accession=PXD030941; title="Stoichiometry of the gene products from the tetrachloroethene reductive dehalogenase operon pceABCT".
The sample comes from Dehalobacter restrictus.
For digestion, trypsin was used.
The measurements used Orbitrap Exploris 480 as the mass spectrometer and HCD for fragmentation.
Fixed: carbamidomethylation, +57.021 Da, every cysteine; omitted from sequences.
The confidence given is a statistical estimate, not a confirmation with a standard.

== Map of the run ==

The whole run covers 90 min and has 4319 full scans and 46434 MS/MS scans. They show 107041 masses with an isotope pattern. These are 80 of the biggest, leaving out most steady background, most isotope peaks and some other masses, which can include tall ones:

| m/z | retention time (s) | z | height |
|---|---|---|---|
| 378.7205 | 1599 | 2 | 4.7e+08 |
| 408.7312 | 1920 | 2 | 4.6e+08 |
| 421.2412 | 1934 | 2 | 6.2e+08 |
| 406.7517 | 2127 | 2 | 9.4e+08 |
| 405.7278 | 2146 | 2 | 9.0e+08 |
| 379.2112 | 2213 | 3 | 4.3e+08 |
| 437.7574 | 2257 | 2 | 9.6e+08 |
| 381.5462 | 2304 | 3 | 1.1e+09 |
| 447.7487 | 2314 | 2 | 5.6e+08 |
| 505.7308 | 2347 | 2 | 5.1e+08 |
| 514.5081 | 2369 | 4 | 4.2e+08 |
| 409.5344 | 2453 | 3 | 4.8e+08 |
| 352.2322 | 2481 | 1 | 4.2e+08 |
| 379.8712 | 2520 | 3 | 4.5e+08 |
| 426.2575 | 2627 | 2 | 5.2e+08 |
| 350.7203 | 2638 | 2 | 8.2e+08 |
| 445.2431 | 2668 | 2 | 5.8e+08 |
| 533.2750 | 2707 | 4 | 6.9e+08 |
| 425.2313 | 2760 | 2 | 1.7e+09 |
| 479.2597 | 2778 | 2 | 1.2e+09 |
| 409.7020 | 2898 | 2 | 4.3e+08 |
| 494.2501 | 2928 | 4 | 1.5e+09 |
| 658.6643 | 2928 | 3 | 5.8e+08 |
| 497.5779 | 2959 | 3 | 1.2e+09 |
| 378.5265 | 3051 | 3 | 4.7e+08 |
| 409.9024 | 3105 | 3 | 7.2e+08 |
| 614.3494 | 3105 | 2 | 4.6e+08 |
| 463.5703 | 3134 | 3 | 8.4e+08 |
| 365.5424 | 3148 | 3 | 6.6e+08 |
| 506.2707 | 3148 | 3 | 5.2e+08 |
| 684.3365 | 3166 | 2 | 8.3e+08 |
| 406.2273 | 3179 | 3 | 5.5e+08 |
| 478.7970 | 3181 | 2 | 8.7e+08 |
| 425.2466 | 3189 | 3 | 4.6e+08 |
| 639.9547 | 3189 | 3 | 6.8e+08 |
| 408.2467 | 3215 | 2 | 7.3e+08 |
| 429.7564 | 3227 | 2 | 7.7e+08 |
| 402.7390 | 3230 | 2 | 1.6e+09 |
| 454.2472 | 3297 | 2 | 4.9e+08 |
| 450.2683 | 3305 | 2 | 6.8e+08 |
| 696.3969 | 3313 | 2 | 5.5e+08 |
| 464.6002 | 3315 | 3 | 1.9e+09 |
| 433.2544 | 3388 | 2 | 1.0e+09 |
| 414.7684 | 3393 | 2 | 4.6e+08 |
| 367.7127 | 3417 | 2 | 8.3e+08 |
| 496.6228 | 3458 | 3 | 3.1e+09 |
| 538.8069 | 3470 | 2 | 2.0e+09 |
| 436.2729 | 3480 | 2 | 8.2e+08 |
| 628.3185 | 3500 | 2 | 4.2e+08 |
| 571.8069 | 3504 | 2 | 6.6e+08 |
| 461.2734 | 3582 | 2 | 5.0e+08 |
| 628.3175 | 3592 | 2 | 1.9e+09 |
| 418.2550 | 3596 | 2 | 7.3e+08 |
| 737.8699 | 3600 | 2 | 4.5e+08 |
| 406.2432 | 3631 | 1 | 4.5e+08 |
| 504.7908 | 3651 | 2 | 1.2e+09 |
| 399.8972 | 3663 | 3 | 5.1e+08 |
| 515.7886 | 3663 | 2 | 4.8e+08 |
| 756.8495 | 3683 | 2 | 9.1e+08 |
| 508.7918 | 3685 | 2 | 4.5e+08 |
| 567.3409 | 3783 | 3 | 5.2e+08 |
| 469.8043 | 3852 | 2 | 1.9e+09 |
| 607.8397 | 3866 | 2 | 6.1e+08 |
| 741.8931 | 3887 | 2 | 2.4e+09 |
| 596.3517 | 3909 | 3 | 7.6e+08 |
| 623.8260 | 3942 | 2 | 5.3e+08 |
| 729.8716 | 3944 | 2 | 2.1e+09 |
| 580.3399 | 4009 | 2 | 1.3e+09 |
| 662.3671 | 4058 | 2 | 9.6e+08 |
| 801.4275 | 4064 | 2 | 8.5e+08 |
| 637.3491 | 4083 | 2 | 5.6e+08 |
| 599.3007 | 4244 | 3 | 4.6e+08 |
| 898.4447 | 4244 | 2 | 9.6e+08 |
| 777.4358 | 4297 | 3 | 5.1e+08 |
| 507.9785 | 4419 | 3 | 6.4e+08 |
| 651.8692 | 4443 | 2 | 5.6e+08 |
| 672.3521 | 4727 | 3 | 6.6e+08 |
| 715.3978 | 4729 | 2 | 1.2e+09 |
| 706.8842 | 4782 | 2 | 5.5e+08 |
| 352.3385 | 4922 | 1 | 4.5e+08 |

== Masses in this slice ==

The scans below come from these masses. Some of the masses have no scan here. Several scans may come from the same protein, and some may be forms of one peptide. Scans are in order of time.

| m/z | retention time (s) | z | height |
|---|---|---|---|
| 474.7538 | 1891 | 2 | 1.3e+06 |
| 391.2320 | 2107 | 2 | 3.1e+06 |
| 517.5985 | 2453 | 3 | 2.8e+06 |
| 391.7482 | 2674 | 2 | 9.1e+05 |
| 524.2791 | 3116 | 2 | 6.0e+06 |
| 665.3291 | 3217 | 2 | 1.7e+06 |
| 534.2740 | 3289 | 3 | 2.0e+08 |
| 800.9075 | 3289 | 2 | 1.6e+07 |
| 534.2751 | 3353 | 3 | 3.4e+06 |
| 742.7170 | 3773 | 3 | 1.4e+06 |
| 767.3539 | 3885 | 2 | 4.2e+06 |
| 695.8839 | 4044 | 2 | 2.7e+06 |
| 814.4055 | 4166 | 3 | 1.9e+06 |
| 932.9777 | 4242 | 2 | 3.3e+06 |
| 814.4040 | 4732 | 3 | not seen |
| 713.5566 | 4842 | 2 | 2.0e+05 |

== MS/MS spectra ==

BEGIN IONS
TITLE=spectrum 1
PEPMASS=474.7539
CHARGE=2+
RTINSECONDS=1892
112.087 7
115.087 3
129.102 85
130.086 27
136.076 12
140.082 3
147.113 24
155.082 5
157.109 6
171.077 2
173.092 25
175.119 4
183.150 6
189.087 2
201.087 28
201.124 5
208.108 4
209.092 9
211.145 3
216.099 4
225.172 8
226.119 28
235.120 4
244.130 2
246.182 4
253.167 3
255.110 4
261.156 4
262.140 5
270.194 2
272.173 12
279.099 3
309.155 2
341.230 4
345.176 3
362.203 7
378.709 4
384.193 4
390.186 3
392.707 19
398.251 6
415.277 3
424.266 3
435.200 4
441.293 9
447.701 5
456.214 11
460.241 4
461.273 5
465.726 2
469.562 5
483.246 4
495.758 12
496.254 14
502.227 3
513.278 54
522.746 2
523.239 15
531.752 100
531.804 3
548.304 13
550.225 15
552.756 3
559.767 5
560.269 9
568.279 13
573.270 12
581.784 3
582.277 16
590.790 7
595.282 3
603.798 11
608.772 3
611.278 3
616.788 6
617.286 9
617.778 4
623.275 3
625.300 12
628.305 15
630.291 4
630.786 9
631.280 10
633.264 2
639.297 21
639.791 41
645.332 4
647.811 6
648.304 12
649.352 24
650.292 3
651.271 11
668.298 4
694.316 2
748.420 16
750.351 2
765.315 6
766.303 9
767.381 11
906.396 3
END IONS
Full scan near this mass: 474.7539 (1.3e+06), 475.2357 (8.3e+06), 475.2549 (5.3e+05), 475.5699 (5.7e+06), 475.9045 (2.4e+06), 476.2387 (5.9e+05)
Fragment assignments:
  147.113 y1
  246.182 y2
  461.273 y4
  548.304 y5
  649.352 y6
  748.420 y7
  201.087 b2
  129.102 y1-18
  130.086 y1-17
  173.092 a2
First choice: AEVTSSQVK
Reliability: very high, 99%
Competing matches: none in contention
Protein: Elongation factor Ts (tsf, A0A857DHD2)
Probable co-eluting peptide: RLAGDDRYDTNK (3+, m/z 475.24): y2 261.156, b2 270.194, b3 341.230, y3 362.203, b4 398.251, b5 513.278, b6 628.305

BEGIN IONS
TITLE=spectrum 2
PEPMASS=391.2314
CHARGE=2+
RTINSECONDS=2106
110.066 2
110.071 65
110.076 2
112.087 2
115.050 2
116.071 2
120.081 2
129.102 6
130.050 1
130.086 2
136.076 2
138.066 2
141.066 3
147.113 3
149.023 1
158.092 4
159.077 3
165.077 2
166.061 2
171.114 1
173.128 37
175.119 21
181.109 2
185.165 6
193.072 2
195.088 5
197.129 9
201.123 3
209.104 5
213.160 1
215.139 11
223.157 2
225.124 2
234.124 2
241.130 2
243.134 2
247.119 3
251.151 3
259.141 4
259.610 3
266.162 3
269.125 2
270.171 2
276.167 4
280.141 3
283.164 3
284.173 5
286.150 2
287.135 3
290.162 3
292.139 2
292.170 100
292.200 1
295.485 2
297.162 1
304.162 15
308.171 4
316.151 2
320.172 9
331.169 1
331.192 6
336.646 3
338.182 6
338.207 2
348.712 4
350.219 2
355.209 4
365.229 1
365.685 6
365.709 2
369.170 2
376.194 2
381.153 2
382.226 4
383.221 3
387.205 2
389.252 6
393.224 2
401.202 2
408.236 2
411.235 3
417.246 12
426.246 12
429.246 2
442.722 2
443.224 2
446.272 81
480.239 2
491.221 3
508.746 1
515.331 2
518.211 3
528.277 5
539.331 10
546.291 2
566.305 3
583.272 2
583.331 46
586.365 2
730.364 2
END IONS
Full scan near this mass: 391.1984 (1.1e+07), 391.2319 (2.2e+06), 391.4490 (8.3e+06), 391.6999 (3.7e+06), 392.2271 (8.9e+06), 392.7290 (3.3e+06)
Fragment assignments:
  147.113 y1
  284.173 y2
  355.209 y3
  426.246 y4
  539.331 y5
  270.171 y5^2+
  243.134 b2
  129.102 y1-18
  130.086 y1-17
  266.162 y2-18
  338.182 y3-17
  408.236 y4-18
  225.124 b2-18
  338.207 b3-18
  215.139 a2
  382.226 p-18^2+
  110.071 imm H
First choice: ELLAAHK
Reliability: high, 85%
Competing matches: none in contention
Protein: Methyltransferase domain-containing protein (GQ588_06965, A0A857DNK1)
Probable co-eluting peptide: VLHAHGDATGGEIER (4+, m/z 391.20): y1 175.119, b2 213.160, y2 304.162, b3 350.219, y3 417.246, y4 546.291, b7 730.364

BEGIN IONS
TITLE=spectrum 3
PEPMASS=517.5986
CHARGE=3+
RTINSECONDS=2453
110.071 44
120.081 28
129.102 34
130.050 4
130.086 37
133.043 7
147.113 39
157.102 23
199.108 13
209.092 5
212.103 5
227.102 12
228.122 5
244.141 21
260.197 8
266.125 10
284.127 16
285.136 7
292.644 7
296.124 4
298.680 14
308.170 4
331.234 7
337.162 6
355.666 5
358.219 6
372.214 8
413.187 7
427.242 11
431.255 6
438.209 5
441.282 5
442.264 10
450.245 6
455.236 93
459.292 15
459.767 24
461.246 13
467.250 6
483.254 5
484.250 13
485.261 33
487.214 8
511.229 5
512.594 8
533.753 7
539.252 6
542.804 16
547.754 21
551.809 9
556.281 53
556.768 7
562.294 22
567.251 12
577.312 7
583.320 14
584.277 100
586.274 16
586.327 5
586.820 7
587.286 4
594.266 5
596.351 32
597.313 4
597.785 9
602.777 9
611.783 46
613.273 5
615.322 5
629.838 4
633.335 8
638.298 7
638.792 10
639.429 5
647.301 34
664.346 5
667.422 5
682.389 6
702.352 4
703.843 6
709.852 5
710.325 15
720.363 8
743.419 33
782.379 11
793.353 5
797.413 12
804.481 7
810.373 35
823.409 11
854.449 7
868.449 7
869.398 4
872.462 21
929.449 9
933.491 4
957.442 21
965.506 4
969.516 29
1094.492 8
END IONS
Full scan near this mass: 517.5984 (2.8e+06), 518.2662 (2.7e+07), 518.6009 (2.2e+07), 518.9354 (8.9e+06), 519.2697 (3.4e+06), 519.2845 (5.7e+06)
Fragment assignments:
  147.113 y1
  484.250 y4
  583.320 y5
  682.389 y6
  797.413 y7
  868.449 y8
  965.506 y9
  483.254 y9^2+
  487.214 b4
  869.398 b8
  129.102 y1-18
  130.086 y1-17
  110.071 imm H
First choice: NKEDVPADVVAHEK
Reliability: very high, 98%
Competing matches: none in contention
Protein: Elongation factor Ts (tsf, A0A857DHD2)

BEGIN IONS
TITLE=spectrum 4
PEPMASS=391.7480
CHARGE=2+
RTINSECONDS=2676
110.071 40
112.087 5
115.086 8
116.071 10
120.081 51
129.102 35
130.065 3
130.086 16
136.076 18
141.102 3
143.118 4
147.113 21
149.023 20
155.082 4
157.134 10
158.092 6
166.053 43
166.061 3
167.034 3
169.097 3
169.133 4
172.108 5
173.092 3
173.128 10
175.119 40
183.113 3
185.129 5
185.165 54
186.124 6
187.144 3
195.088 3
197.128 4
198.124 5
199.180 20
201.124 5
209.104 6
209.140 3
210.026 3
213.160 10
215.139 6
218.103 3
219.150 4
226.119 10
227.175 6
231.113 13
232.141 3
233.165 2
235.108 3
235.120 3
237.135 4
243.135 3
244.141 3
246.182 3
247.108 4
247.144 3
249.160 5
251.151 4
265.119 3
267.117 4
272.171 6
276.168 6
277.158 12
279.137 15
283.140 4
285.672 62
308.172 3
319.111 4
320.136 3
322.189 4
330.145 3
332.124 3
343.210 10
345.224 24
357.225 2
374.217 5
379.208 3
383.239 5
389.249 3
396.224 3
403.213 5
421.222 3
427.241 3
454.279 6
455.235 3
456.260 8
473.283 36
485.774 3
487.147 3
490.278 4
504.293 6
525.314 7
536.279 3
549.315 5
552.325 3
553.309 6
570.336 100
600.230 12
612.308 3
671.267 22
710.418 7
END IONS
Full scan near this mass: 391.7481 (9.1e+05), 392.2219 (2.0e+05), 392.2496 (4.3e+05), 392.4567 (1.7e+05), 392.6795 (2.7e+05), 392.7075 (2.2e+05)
Fragment assignments: nothing assigned
First choice: unidentified

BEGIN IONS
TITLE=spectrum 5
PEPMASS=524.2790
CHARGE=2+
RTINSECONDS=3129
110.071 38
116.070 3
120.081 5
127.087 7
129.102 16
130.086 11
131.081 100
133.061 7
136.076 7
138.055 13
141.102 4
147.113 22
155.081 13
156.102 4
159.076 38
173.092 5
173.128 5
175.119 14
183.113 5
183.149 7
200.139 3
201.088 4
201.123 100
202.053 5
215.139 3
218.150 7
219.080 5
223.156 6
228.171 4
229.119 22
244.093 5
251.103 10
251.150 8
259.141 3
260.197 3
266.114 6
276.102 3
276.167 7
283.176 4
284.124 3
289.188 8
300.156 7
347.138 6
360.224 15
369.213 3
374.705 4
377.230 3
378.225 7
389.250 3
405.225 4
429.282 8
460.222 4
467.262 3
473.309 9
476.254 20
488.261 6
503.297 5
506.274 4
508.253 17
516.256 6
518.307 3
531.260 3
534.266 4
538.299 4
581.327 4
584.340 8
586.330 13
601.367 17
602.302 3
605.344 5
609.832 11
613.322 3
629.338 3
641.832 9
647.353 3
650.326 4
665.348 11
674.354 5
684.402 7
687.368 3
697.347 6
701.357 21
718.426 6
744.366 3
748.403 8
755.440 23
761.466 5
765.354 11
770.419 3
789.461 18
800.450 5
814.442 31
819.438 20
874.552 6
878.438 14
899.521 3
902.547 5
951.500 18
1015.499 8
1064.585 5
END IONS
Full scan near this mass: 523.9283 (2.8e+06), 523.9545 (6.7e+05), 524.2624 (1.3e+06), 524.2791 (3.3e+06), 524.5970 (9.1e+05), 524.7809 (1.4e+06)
Fragment assignments:
  147.113 y1
  218.150 y2
  289.188 y3
  360.224 y4
  473.309 y5
  601.367 y6
  748.403 y7
  374.705 y7^2+
  819.438 y8
  229.119 b2
  300.156 b3
  129.102 y1-18
  130.086 y1-17
  200.139 y2-18
  584.340 y6-17
  684.402 y7-64
  755.440 y8-64
  201.123 a2
  347.138 AM[+15.9949]Q internal
  460.222 IAM[+15.9949]Q internal
First choice: DIAM[+15.9949]QIAAAK
Reliability: very high, 99%
Competing matches: none in contention
Protein: Elongation factor Ts (tsf, A0A857DHD2)

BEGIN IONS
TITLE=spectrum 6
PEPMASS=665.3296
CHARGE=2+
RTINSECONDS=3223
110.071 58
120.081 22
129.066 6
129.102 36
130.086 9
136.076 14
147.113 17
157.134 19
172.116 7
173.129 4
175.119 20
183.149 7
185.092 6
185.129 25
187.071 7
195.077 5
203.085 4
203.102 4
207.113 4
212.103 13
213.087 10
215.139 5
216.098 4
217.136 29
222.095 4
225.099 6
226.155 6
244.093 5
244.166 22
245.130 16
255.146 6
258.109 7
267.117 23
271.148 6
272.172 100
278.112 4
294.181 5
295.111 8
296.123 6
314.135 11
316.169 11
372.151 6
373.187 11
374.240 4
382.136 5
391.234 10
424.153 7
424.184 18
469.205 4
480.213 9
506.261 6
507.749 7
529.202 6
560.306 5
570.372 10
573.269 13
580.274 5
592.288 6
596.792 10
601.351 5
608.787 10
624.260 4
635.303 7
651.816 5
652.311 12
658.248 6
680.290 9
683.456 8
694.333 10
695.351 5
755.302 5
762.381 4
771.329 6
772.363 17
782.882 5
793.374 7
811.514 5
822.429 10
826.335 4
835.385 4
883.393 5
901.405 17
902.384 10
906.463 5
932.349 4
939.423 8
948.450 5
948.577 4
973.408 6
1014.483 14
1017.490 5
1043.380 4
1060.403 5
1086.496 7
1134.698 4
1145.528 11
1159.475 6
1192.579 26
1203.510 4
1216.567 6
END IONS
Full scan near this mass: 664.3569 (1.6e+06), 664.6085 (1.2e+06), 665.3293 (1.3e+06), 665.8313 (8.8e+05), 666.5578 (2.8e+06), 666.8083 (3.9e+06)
Fragment assignments: nothing assigned
First choice: unknown

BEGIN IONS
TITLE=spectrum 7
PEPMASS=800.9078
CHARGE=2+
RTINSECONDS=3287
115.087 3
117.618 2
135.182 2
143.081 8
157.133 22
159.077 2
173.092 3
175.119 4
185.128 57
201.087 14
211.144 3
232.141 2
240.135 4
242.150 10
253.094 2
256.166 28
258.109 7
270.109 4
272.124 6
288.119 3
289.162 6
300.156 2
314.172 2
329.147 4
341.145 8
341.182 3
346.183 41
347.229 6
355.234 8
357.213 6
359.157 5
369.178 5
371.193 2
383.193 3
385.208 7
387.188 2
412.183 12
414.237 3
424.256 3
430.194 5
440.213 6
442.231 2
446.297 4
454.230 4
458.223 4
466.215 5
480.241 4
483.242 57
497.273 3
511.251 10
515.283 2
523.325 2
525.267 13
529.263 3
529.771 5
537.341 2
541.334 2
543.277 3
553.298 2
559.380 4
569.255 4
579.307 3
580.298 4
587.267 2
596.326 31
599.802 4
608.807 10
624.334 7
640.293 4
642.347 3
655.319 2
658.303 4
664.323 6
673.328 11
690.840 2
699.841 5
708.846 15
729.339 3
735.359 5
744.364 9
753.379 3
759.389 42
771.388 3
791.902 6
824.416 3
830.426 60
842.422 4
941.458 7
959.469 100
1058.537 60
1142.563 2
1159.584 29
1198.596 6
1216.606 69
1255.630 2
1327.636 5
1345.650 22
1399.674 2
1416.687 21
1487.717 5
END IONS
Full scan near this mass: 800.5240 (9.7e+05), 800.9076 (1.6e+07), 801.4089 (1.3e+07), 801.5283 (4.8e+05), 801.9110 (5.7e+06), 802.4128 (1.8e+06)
Fragment assignments:
  175.119 y1
  232.141 y2
  289.162 y3
  346.183 y4
  483.242 y5
  596.326 y6
  759.389 y7
  830.426 y8
  959.469 y9
  480.241 y9^2+
  1058.537 y10
  529.771 y10^2+
  1159.584 y11
  580.298 y11^2+
  1216.606 y12
  608.807 y12^2+
  1345.650 y13
  673.328 y13^2+
  1416.687 y14
  708.846 y14^2+
  1487.717 y15
  744.364 y15^2+
  185.128 b2
  256.166 b3
  385.208 b4
  442.231 b5
  543.277 b6
  642.347 b7
  771.388 b8
  842.422 b9
  1255.630 b12
  466.215 y5-17
  941.458 y9-18
  1142.563 y11-17
  1198.596 y12-18
  599.802 y12-18^2+
  1327.636 y13-18
  664.323 y13-18^2+
  699.841 y14-18^2+
  735.359 y15-18^2+
  525.267 b6-18
  624.334 b7-18
  753.379 b8-18
  824.416 b9-18
  157.133 a2
  357.213 a4
  414.237 a5
  515.283 a6
  791.902 p-18^2+
  115.087 AA-28 internal
  143.081 AA internal
  159.077 GT internal
  173.092 AE-28 internal
  201.087 AE internal
  258.109 AEG internal
  270.109 EGT-18 internal
  272.124 AAE internal
  288.119 EGT internal
  300.156 VEA internal
  329.147 AAEG internal
  359.157 AEGT internal
  387.188 EGTV internal
First choice: IAAEGTVEAYIHGGGR
Reliability: very high, 99%
Competing matches: none in contention
Protein: Elongation factor Ts (tsf, A0A857DHD2)

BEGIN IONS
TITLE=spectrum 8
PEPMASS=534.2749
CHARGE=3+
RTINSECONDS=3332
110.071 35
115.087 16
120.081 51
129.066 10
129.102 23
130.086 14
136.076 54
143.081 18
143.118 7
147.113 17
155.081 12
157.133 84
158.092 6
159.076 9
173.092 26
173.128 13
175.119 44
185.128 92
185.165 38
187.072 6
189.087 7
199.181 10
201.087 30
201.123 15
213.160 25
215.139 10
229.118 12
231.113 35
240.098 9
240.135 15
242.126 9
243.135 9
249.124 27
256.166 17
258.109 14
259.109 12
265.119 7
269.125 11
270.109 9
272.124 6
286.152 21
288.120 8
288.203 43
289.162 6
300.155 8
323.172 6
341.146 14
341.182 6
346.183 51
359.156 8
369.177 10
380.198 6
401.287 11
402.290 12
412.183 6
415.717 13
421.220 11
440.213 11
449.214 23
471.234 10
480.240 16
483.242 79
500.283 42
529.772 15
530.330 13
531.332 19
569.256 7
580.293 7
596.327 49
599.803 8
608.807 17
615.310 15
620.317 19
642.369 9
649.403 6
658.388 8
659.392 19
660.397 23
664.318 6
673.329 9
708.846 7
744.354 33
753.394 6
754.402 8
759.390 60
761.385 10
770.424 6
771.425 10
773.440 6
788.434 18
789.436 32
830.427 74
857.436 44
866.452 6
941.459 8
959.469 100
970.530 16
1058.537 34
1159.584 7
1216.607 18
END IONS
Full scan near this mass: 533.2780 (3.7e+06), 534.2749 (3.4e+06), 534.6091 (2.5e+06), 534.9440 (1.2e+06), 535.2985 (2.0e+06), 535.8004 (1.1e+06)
Same neutral mass as scan 7, at another charge. The peaks in common include scan 7's y10, y10^2+, y11, y11^2+, y12, y12^2+, y13^2+ and y14^2+.
Fragment assignments:
  175.119 y1
  289.162 y3
  346.183 y4
  483.242 y5
  242.126 y5^2+
  596.327 y6
  759.390 y7
  380.198 y7^2+
  830.427 y8
  415.717 y8^2+
  959.469 y9
  480.240 y9^2+
  1058.537 y10
  529.772 y10^2+
  1159.584 y11
  580.293 y11^2+
  1216.607 y12
  608.807 y12^2+
  673.329 y13^2+
  708.846 y14^2+
  185.128 b2
  256.166 b3
  158.092 y1-17
  941.459 y9-18
  471.234 y9-18^2+
  599.803 y12-18^2+
  664.318 y13-18^2+
  157.133 a2
  115.087 AA-28 internal
  143.081 AA internal
  159.076 GT internal
  173.092 AE-28 internal
  173.128 TV-28 internal
  187.072 EG internal
  201.087 AE internal
  201.123 TV internal
  229.118 VE internal
  240.098 AEG-18 internal
  258.109 AEG internal
  270.109 EGT-18 internal
  272.124 AAE internal
  288.120 EGT internal
  300.155 VEA internal
  359.156 AEGT internal
  110.071 imm H
  136.076 imm Y
First choice: IAAEGTVEAYIHGGGR
Reliability: very high, 99%
Competing matches: none in contention
Protein: Elongation factor Ts (tsf, A0A857DHD2)

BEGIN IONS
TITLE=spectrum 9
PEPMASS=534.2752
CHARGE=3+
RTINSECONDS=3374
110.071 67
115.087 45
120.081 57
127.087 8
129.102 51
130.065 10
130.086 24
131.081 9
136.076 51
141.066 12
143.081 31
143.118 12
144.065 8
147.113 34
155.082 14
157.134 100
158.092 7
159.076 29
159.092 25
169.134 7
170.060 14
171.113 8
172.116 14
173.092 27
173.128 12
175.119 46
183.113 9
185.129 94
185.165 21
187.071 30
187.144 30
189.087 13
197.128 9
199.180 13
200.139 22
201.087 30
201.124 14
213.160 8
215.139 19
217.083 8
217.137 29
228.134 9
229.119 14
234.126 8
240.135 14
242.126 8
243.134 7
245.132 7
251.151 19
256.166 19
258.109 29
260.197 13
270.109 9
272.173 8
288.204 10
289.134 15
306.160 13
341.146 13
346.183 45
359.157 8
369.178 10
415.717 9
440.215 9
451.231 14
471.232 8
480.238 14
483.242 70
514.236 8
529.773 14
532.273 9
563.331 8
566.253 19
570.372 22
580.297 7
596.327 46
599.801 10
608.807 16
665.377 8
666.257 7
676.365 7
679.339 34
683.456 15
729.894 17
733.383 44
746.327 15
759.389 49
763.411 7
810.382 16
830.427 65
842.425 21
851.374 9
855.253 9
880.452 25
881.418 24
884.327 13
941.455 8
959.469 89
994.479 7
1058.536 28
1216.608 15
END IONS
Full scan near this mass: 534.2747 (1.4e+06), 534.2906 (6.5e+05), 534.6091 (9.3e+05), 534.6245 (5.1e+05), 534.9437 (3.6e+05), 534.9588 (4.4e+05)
Same precursor as scan 8. Shared peaks include that scan's y8^2+, y9, y9^2+, y10, y10^2+, y11^2+, y12 and y12^2+.
Fragment assignments:
  175.119 y1
  346.183 y4
  483.242 y5
  242.126 y5^2+
  596.327 y6
  759.389 y7
  830.427 y8
  415.717 y8^2+
  959.469 y9
  480.238 y9^2+
  1058.536 y10
  529.773 y10^2+
  580.297 y11^2+
  1216.608 y12
  608.807 y12^2+
  185.129 b2
  256.166 b3
  842.425 b9
  158.092 y1-17
  941.455 y9-18
  471.232 y9-18^2+
  599.801 y12-18^2+
  157.134 a2
  115.087 AA-28 internal
  131.081 GT-28 internal
  141.066 GT-18 internal
  143.081 AA internal
  159.076 GT internal
  173.092 AE-28 internal
  173.128 TV-28 internal
  183.113 TV-18 internal
  201.087 AE internal
  201.124 TV internal
  229.119 VE internal
  251.151 IH internal
  359.157 AEGT internal
  110.071 imm H
  136.076 imm Y
First choice: IAAEGTVEAYIHGGGR
Reliability: very high, 99%
Competing matches: none in contention
Protein: Elongation factor Ts (tsf, A0A857DHD2)
Probable co-eluting peptide: GEAMLDFER (2+, m/z 534.25): b2 187.071, b3 258.109, y3 451.231, y5 679.339, y6 810.382, y7 881.418

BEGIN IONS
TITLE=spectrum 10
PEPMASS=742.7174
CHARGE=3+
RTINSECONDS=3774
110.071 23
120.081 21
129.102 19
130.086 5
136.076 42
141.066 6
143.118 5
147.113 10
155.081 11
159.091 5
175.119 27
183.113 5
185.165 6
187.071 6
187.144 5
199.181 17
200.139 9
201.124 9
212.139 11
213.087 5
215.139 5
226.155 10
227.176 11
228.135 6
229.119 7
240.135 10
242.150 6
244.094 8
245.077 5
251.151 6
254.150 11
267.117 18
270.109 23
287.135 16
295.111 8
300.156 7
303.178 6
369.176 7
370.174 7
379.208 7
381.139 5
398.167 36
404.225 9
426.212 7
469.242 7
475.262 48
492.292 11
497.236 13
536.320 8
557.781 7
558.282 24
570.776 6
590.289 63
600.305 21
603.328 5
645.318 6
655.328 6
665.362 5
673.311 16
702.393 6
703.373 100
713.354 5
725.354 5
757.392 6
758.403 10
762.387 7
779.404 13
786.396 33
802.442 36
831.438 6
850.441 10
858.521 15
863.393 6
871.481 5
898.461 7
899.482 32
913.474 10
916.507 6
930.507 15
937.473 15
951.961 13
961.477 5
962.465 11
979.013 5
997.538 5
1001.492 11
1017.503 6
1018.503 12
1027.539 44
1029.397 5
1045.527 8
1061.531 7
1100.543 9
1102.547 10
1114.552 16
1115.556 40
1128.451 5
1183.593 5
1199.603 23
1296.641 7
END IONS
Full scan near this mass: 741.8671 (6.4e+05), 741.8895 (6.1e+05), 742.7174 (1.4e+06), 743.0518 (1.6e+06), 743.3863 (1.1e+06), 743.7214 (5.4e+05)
Fragment assignments:
  175.119 y1
  303.178 y3
  404.225 y4
  475.262 y5
  590.289 y6
  703.373 y7
  802.442 y8
  930.507 y9
  1045.527 y10
  1102.547 y11
  1199.603 y12
  600.305 y12^2+
  295.111 b2
  673.311 b5
  786.396 b6
  899.482 b7
  1027.539 b8
  1296.641 b11
  762.387 b13^2+
  287.135 y6-17^2+
  913.474 y9-17
  655.328 y13-18^2+
  1017.503 b19-18^2+
  267.117 a2
  645.318 a5
  758.403 a6
  871.481 a7
  155.081 PG internal
  187.071 DA internal
  199.181 LI-28 internal
  200.139 QV-28 internal
  201.124 ID-28 internal
  227.176 LI internal
  228.135 QV internal
  229.119 ID internal
  242.150 LQ internal
  244.094 DQ internal
  251.151 HL internal
  270.109 PGD internal
  300.156 IDA internal
  379.208 LQH internal
  398.167 QPGD internal
  492.292 LQHL internal
  497.236 PGDQV internal
  110.071 imm H
  136.076 imm Y
First choice: MYLQHLIQPGDQVIDATAGR
Reliability: very high, 99%
Competing matches: none in contention
Protein: Methyltransferase domain-containing protein (GQ588_06965, A0A857DNK1)

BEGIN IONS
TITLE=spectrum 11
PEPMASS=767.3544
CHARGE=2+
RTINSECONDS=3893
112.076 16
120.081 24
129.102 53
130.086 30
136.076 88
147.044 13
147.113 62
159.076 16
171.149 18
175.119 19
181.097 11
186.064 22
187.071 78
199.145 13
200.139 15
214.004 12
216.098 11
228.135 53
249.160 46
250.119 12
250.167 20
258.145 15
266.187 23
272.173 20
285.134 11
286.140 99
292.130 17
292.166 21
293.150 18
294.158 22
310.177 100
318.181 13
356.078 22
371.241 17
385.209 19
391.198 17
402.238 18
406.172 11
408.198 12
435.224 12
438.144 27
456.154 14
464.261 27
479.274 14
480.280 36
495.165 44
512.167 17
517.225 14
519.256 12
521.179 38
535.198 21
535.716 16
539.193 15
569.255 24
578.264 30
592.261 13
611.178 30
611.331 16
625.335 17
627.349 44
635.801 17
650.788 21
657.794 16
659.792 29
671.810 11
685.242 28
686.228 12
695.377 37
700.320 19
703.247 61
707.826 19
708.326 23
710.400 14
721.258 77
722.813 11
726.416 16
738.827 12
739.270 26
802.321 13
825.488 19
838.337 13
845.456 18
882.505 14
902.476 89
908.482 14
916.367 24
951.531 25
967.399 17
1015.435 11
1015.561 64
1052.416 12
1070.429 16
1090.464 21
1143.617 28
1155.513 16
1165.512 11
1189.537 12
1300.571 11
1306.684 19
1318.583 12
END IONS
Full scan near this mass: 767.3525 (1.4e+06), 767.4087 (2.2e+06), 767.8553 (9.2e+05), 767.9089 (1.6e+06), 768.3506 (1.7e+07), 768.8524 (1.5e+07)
Fragment assignments: nothing assigned
First choice: not identified
A peptide near this m/z would explain some peaks: INYQIGTMIEVPR (2+, m/z 767.41): y1 175.119, b2 228.135, y2 272.173, y3 371.241, b3 391.198, b4 519.256, y7 845.456, y8 902.476, y9 1015.561, y10 1143.617, y11 1306.684

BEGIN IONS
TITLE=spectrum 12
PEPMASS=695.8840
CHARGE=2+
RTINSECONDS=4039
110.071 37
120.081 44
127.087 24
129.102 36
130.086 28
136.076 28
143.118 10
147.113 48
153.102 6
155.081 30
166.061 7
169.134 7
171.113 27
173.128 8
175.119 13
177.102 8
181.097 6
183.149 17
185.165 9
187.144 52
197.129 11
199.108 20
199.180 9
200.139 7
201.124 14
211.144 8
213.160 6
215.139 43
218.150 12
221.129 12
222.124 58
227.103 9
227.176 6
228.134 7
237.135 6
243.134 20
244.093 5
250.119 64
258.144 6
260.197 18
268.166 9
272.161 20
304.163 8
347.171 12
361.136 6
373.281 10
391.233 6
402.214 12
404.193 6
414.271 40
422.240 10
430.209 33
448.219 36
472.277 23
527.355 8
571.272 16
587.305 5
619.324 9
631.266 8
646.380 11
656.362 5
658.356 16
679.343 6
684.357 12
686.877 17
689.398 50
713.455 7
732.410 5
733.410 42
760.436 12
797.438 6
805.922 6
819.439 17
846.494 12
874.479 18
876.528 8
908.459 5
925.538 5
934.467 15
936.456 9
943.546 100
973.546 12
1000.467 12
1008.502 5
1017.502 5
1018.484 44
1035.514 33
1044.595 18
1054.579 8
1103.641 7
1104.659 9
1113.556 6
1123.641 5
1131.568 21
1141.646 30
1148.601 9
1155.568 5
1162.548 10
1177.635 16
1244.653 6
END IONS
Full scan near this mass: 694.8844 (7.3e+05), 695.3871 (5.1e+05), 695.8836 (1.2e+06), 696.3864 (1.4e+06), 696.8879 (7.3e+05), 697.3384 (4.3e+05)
Fragment assignments: nothing assigned
First choice: not identified
A peptide near this m/z would explain some peaks: TLGFVNAPGLFQK (2+, m/z 696.39): y1 147.113, b2 215.139, b3 272.161, y3 422.240, y6 689.398, y7 760.436, y8 874.479, y9 973.546, y11 1177.635

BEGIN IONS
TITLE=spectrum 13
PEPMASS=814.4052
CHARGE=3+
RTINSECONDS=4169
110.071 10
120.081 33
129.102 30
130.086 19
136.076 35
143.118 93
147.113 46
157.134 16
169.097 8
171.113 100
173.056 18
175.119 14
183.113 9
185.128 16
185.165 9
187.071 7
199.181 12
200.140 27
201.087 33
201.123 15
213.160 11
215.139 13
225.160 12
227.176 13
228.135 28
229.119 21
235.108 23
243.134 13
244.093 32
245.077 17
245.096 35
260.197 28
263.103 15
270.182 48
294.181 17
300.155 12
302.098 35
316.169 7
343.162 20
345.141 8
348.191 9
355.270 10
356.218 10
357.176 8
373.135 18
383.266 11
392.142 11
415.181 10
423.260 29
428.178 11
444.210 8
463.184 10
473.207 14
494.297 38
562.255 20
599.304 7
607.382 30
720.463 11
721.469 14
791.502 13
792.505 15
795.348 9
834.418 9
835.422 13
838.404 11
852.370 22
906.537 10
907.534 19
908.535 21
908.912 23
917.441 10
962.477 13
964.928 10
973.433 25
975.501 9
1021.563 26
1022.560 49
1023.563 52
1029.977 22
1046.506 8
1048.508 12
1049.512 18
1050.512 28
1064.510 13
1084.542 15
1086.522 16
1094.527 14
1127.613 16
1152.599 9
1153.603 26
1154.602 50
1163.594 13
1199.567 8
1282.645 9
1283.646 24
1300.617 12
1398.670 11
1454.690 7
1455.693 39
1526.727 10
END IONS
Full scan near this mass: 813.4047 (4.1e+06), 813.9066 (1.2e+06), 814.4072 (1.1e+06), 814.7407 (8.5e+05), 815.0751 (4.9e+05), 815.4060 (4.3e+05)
Fragment assignments:
  147.113 y1
  294.181 y2
  838.404 y7
  1084.542 y9
  1199.567 y10
  1300.617 y11
  795.348 y13^2+
  852.370 y14^2+
  908.912 y15^2+
  973.433 y16^2+
  1029.977 y17^2+
  1086.522 y18^2+
  171.113 b2
  270.182 b3
  383.266 b4
  129.102 y1-18
  130.086 y1-17
  964.928 y16-17^2+
  607.382 b6-18
  720.463 b7-18
  143.118 a2
  355.270 a4
  302.098 GDE internal
  356.218 LLE internal
  357.176 ELN internal
  120.081 imm F
First choice: IGVLLELNCETDFVSRGDEFK
Reliability: very high, 99%
Competing matches: none in contention
Protein: Elongation factor Ts (tsf, A0A857DHD2)

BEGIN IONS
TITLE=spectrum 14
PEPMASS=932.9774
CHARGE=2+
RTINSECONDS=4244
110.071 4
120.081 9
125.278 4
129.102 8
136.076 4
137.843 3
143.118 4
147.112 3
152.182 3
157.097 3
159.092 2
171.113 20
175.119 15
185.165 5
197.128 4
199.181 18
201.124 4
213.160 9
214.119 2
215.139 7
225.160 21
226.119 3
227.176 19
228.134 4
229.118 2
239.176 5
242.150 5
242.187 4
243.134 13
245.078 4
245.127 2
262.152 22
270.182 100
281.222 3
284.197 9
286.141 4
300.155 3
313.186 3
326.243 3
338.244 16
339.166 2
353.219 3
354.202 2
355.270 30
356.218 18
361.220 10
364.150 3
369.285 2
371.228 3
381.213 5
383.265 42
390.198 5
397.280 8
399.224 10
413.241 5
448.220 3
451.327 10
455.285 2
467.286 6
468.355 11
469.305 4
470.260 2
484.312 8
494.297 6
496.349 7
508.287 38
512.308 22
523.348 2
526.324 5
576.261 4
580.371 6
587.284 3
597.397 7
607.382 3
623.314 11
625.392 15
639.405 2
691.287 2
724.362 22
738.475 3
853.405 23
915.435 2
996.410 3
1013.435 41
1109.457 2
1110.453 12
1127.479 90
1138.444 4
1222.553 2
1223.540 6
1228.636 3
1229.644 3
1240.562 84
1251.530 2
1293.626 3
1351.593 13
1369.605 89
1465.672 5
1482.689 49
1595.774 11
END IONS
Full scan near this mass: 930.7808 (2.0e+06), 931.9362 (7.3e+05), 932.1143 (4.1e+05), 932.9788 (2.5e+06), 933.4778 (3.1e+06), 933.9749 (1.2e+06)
Against scan 13, this peptide measures about 576.25 Da lighter. Shared peaks include that scan's b2, b3 and b4. Moved by the same mass: that scan's y7 to 262.152 (y2 here), y9 to 508.287 (y4 here), y10 to 623.314 (y5 here), y11 to 724.362 (y6 here).
Fragment assignments:
  175.119 y1
  262.152 y2
  361.220 y3
  508.287 y4
  623.314 y5
  724.362 y6
  853.405 y7
  1013.435 y8
  1127.479 y9
  1240.562 y10
  1369.605 y11
  1482.689 y12
  1595.774 y13
  171.113 b2
  270.182 b3
  383.265 b4
  496.349 b5
  625.392 b6
  738.475 b7
  245.127 y2-17
  996.410 y8-17
  1110.453 y9-17
  1222.553 y10-18
  1223.540 y10-17
  1351.593 y11-18
  1465.672 y12-17
  607.382 b6-18
  143.118 a2
  242.187 a3
  355.270 a4
  468.355 a5
  597.397 a6
  129.102 GV-28 internal
  157.097 GV internal
  185.165 VL-28 internal
  199.181 LL-28 internal
  213.160 VL internal
  215.139 LE-28 internal
  227.176 LL internal
  228.134 LN internal
  243.134 LE internal
  326.243 VLL internal
  356.218 LLE internal
  364.150 TDF internal
  455.285 VLLE internal
  469.305 LLEL internal
  470.260 LELN internal
  120.081 imm F
First choice: IGVLLELNCETDFVSR
Reliability: very high, 99%
Competing matches: none in contention
Protein: Elongation factor Ts (tsf, A0A857DHD2)

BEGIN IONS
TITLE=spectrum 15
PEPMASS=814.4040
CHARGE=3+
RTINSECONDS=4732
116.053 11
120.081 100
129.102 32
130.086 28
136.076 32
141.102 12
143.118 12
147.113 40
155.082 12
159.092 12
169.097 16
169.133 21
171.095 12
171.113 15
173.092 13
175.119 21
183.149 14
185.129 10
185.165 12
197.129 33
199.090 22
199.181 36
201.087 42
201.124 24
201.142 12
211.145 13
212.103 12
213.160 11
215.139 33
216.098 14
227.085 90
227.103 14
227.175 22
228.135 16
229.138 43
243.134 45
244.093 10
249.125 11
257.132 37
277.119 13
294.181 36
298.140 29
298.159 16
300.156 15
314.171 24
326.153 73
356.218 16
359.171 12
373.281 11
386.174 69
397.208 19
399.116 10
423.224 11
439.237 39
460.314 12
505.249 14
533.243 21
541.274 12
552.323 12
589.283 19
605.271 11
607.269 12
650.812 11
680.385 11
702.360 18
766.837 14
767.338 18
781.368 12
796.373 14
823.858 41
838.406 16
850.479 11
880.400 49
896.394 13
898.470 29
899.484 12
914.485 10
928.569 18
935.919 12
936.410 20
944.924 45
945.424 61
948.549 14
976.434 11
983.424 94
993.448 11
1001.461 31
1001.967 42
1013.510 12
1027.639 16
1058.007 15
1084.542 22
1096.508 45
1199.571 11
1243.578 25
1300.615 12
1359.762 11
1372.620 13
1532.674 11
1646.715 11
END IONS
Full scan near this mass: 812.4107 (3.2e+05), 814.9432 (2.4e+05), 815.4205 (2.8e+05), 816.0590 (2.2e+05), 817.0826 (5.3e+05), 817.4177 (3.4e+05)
The same precursor as scan 13, but 9 min later. The peaks in common include that scan's b2, y1, y2, y7, y9, y10 and y11.
Fragment assignments:
  147.113 y1
  294.181 y2
  423.224 y3
  298.140 y5^2+
  838.406 y7
  1084.542 y9
  1199.571 y10
  1300.615 y11
  650.812 y11^2+
  171.113 b2
  129.102 y1-18
  130.086 y1-17
  143.118 a2
  120.081 imm F
First choice: IGVLLELNCETDFVSRGDEFK
Reliability: high, 90%
Competing matches: none in contention
Protein: Elongation factor Ts (tsf, A0A857DHD2)

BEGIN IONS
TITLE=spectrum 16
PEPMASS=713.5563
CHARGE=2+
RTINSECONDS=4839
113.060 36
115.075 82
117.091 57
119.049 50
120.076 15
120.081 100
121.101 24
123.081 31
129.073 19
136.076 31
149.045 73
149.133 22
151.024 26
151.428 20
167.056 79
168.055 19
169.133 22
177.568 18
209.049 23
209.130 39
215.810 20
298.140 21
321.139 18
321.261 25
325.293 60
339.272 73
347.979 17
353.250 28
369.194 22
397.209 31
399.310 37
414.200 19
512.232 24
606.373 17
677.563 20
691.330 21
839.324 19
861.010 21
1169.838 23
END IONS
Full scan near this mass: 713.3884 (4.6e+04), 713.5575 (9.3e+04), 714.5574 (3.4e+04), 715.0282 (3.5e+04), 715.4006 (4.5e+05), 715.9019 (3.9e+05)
Fragment assignments: nothing assigned
First choice: unassigned

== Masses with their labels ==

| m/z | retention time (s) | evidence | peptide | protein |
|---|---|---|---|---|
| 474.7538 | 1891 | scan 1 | AEVTSSQVK | tsf |
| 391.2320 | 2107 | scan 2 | ELLAAHK | Methyltransferase domain-containing protein (A0A857DNK1) |
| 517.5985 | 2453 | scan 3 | NKEDVPADVVAHEK | tsf |
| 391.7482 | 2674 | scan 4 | unlabelled | - |
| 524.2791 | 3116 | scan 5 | DIAM[+15.9949]QIAAAK | tsf |
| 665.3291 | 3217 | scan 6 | unlabelled | - |
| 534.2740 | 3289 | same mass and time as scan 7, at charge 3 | IAAEGTVEAYIHGGGR | tsf |
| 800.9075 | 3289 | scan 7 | IAAEGTVEAYIHGGGR | tsf |
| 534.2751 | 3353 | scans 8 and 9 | IAAEGTVEAYIHGGGR | tsf |
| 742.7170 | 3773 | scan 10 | MYLQHLIQPGDQVIDATAGR | Methyltransferase domain-containing protein (A0A857DNK1) |
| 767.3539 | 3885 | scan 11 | unlabelled | - |
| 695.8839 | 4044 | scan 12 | unlabelled | - |
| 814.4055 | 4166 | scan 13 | IGVLLELNCETDFVSRGDEFK | tsf |
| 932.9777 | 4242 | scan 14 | IGVLLELNCETDFVSR | tsf |
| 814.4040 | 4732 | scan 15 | IGVLLELNCETDFVSRGDEFK | tsf |
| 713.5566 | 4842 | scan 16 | unlabelled | - |

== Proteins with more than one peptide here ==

- Scans 1, 3, 5, 7, 8, 9, 13, 14 and 15: 6 peptides of Elongation factor Ts (tsf, A0A857DHD2). These scans cover residues 2-10, 56-92, 97-106 and 111-124 of its 217 residues.
- Scans 2 and 10: 2 peptides of Methyltransferase domain-containing protein (GQ588_06965, A0A857DNK1). These scans cover residues 19-38 and 70-76 of its 198 residues.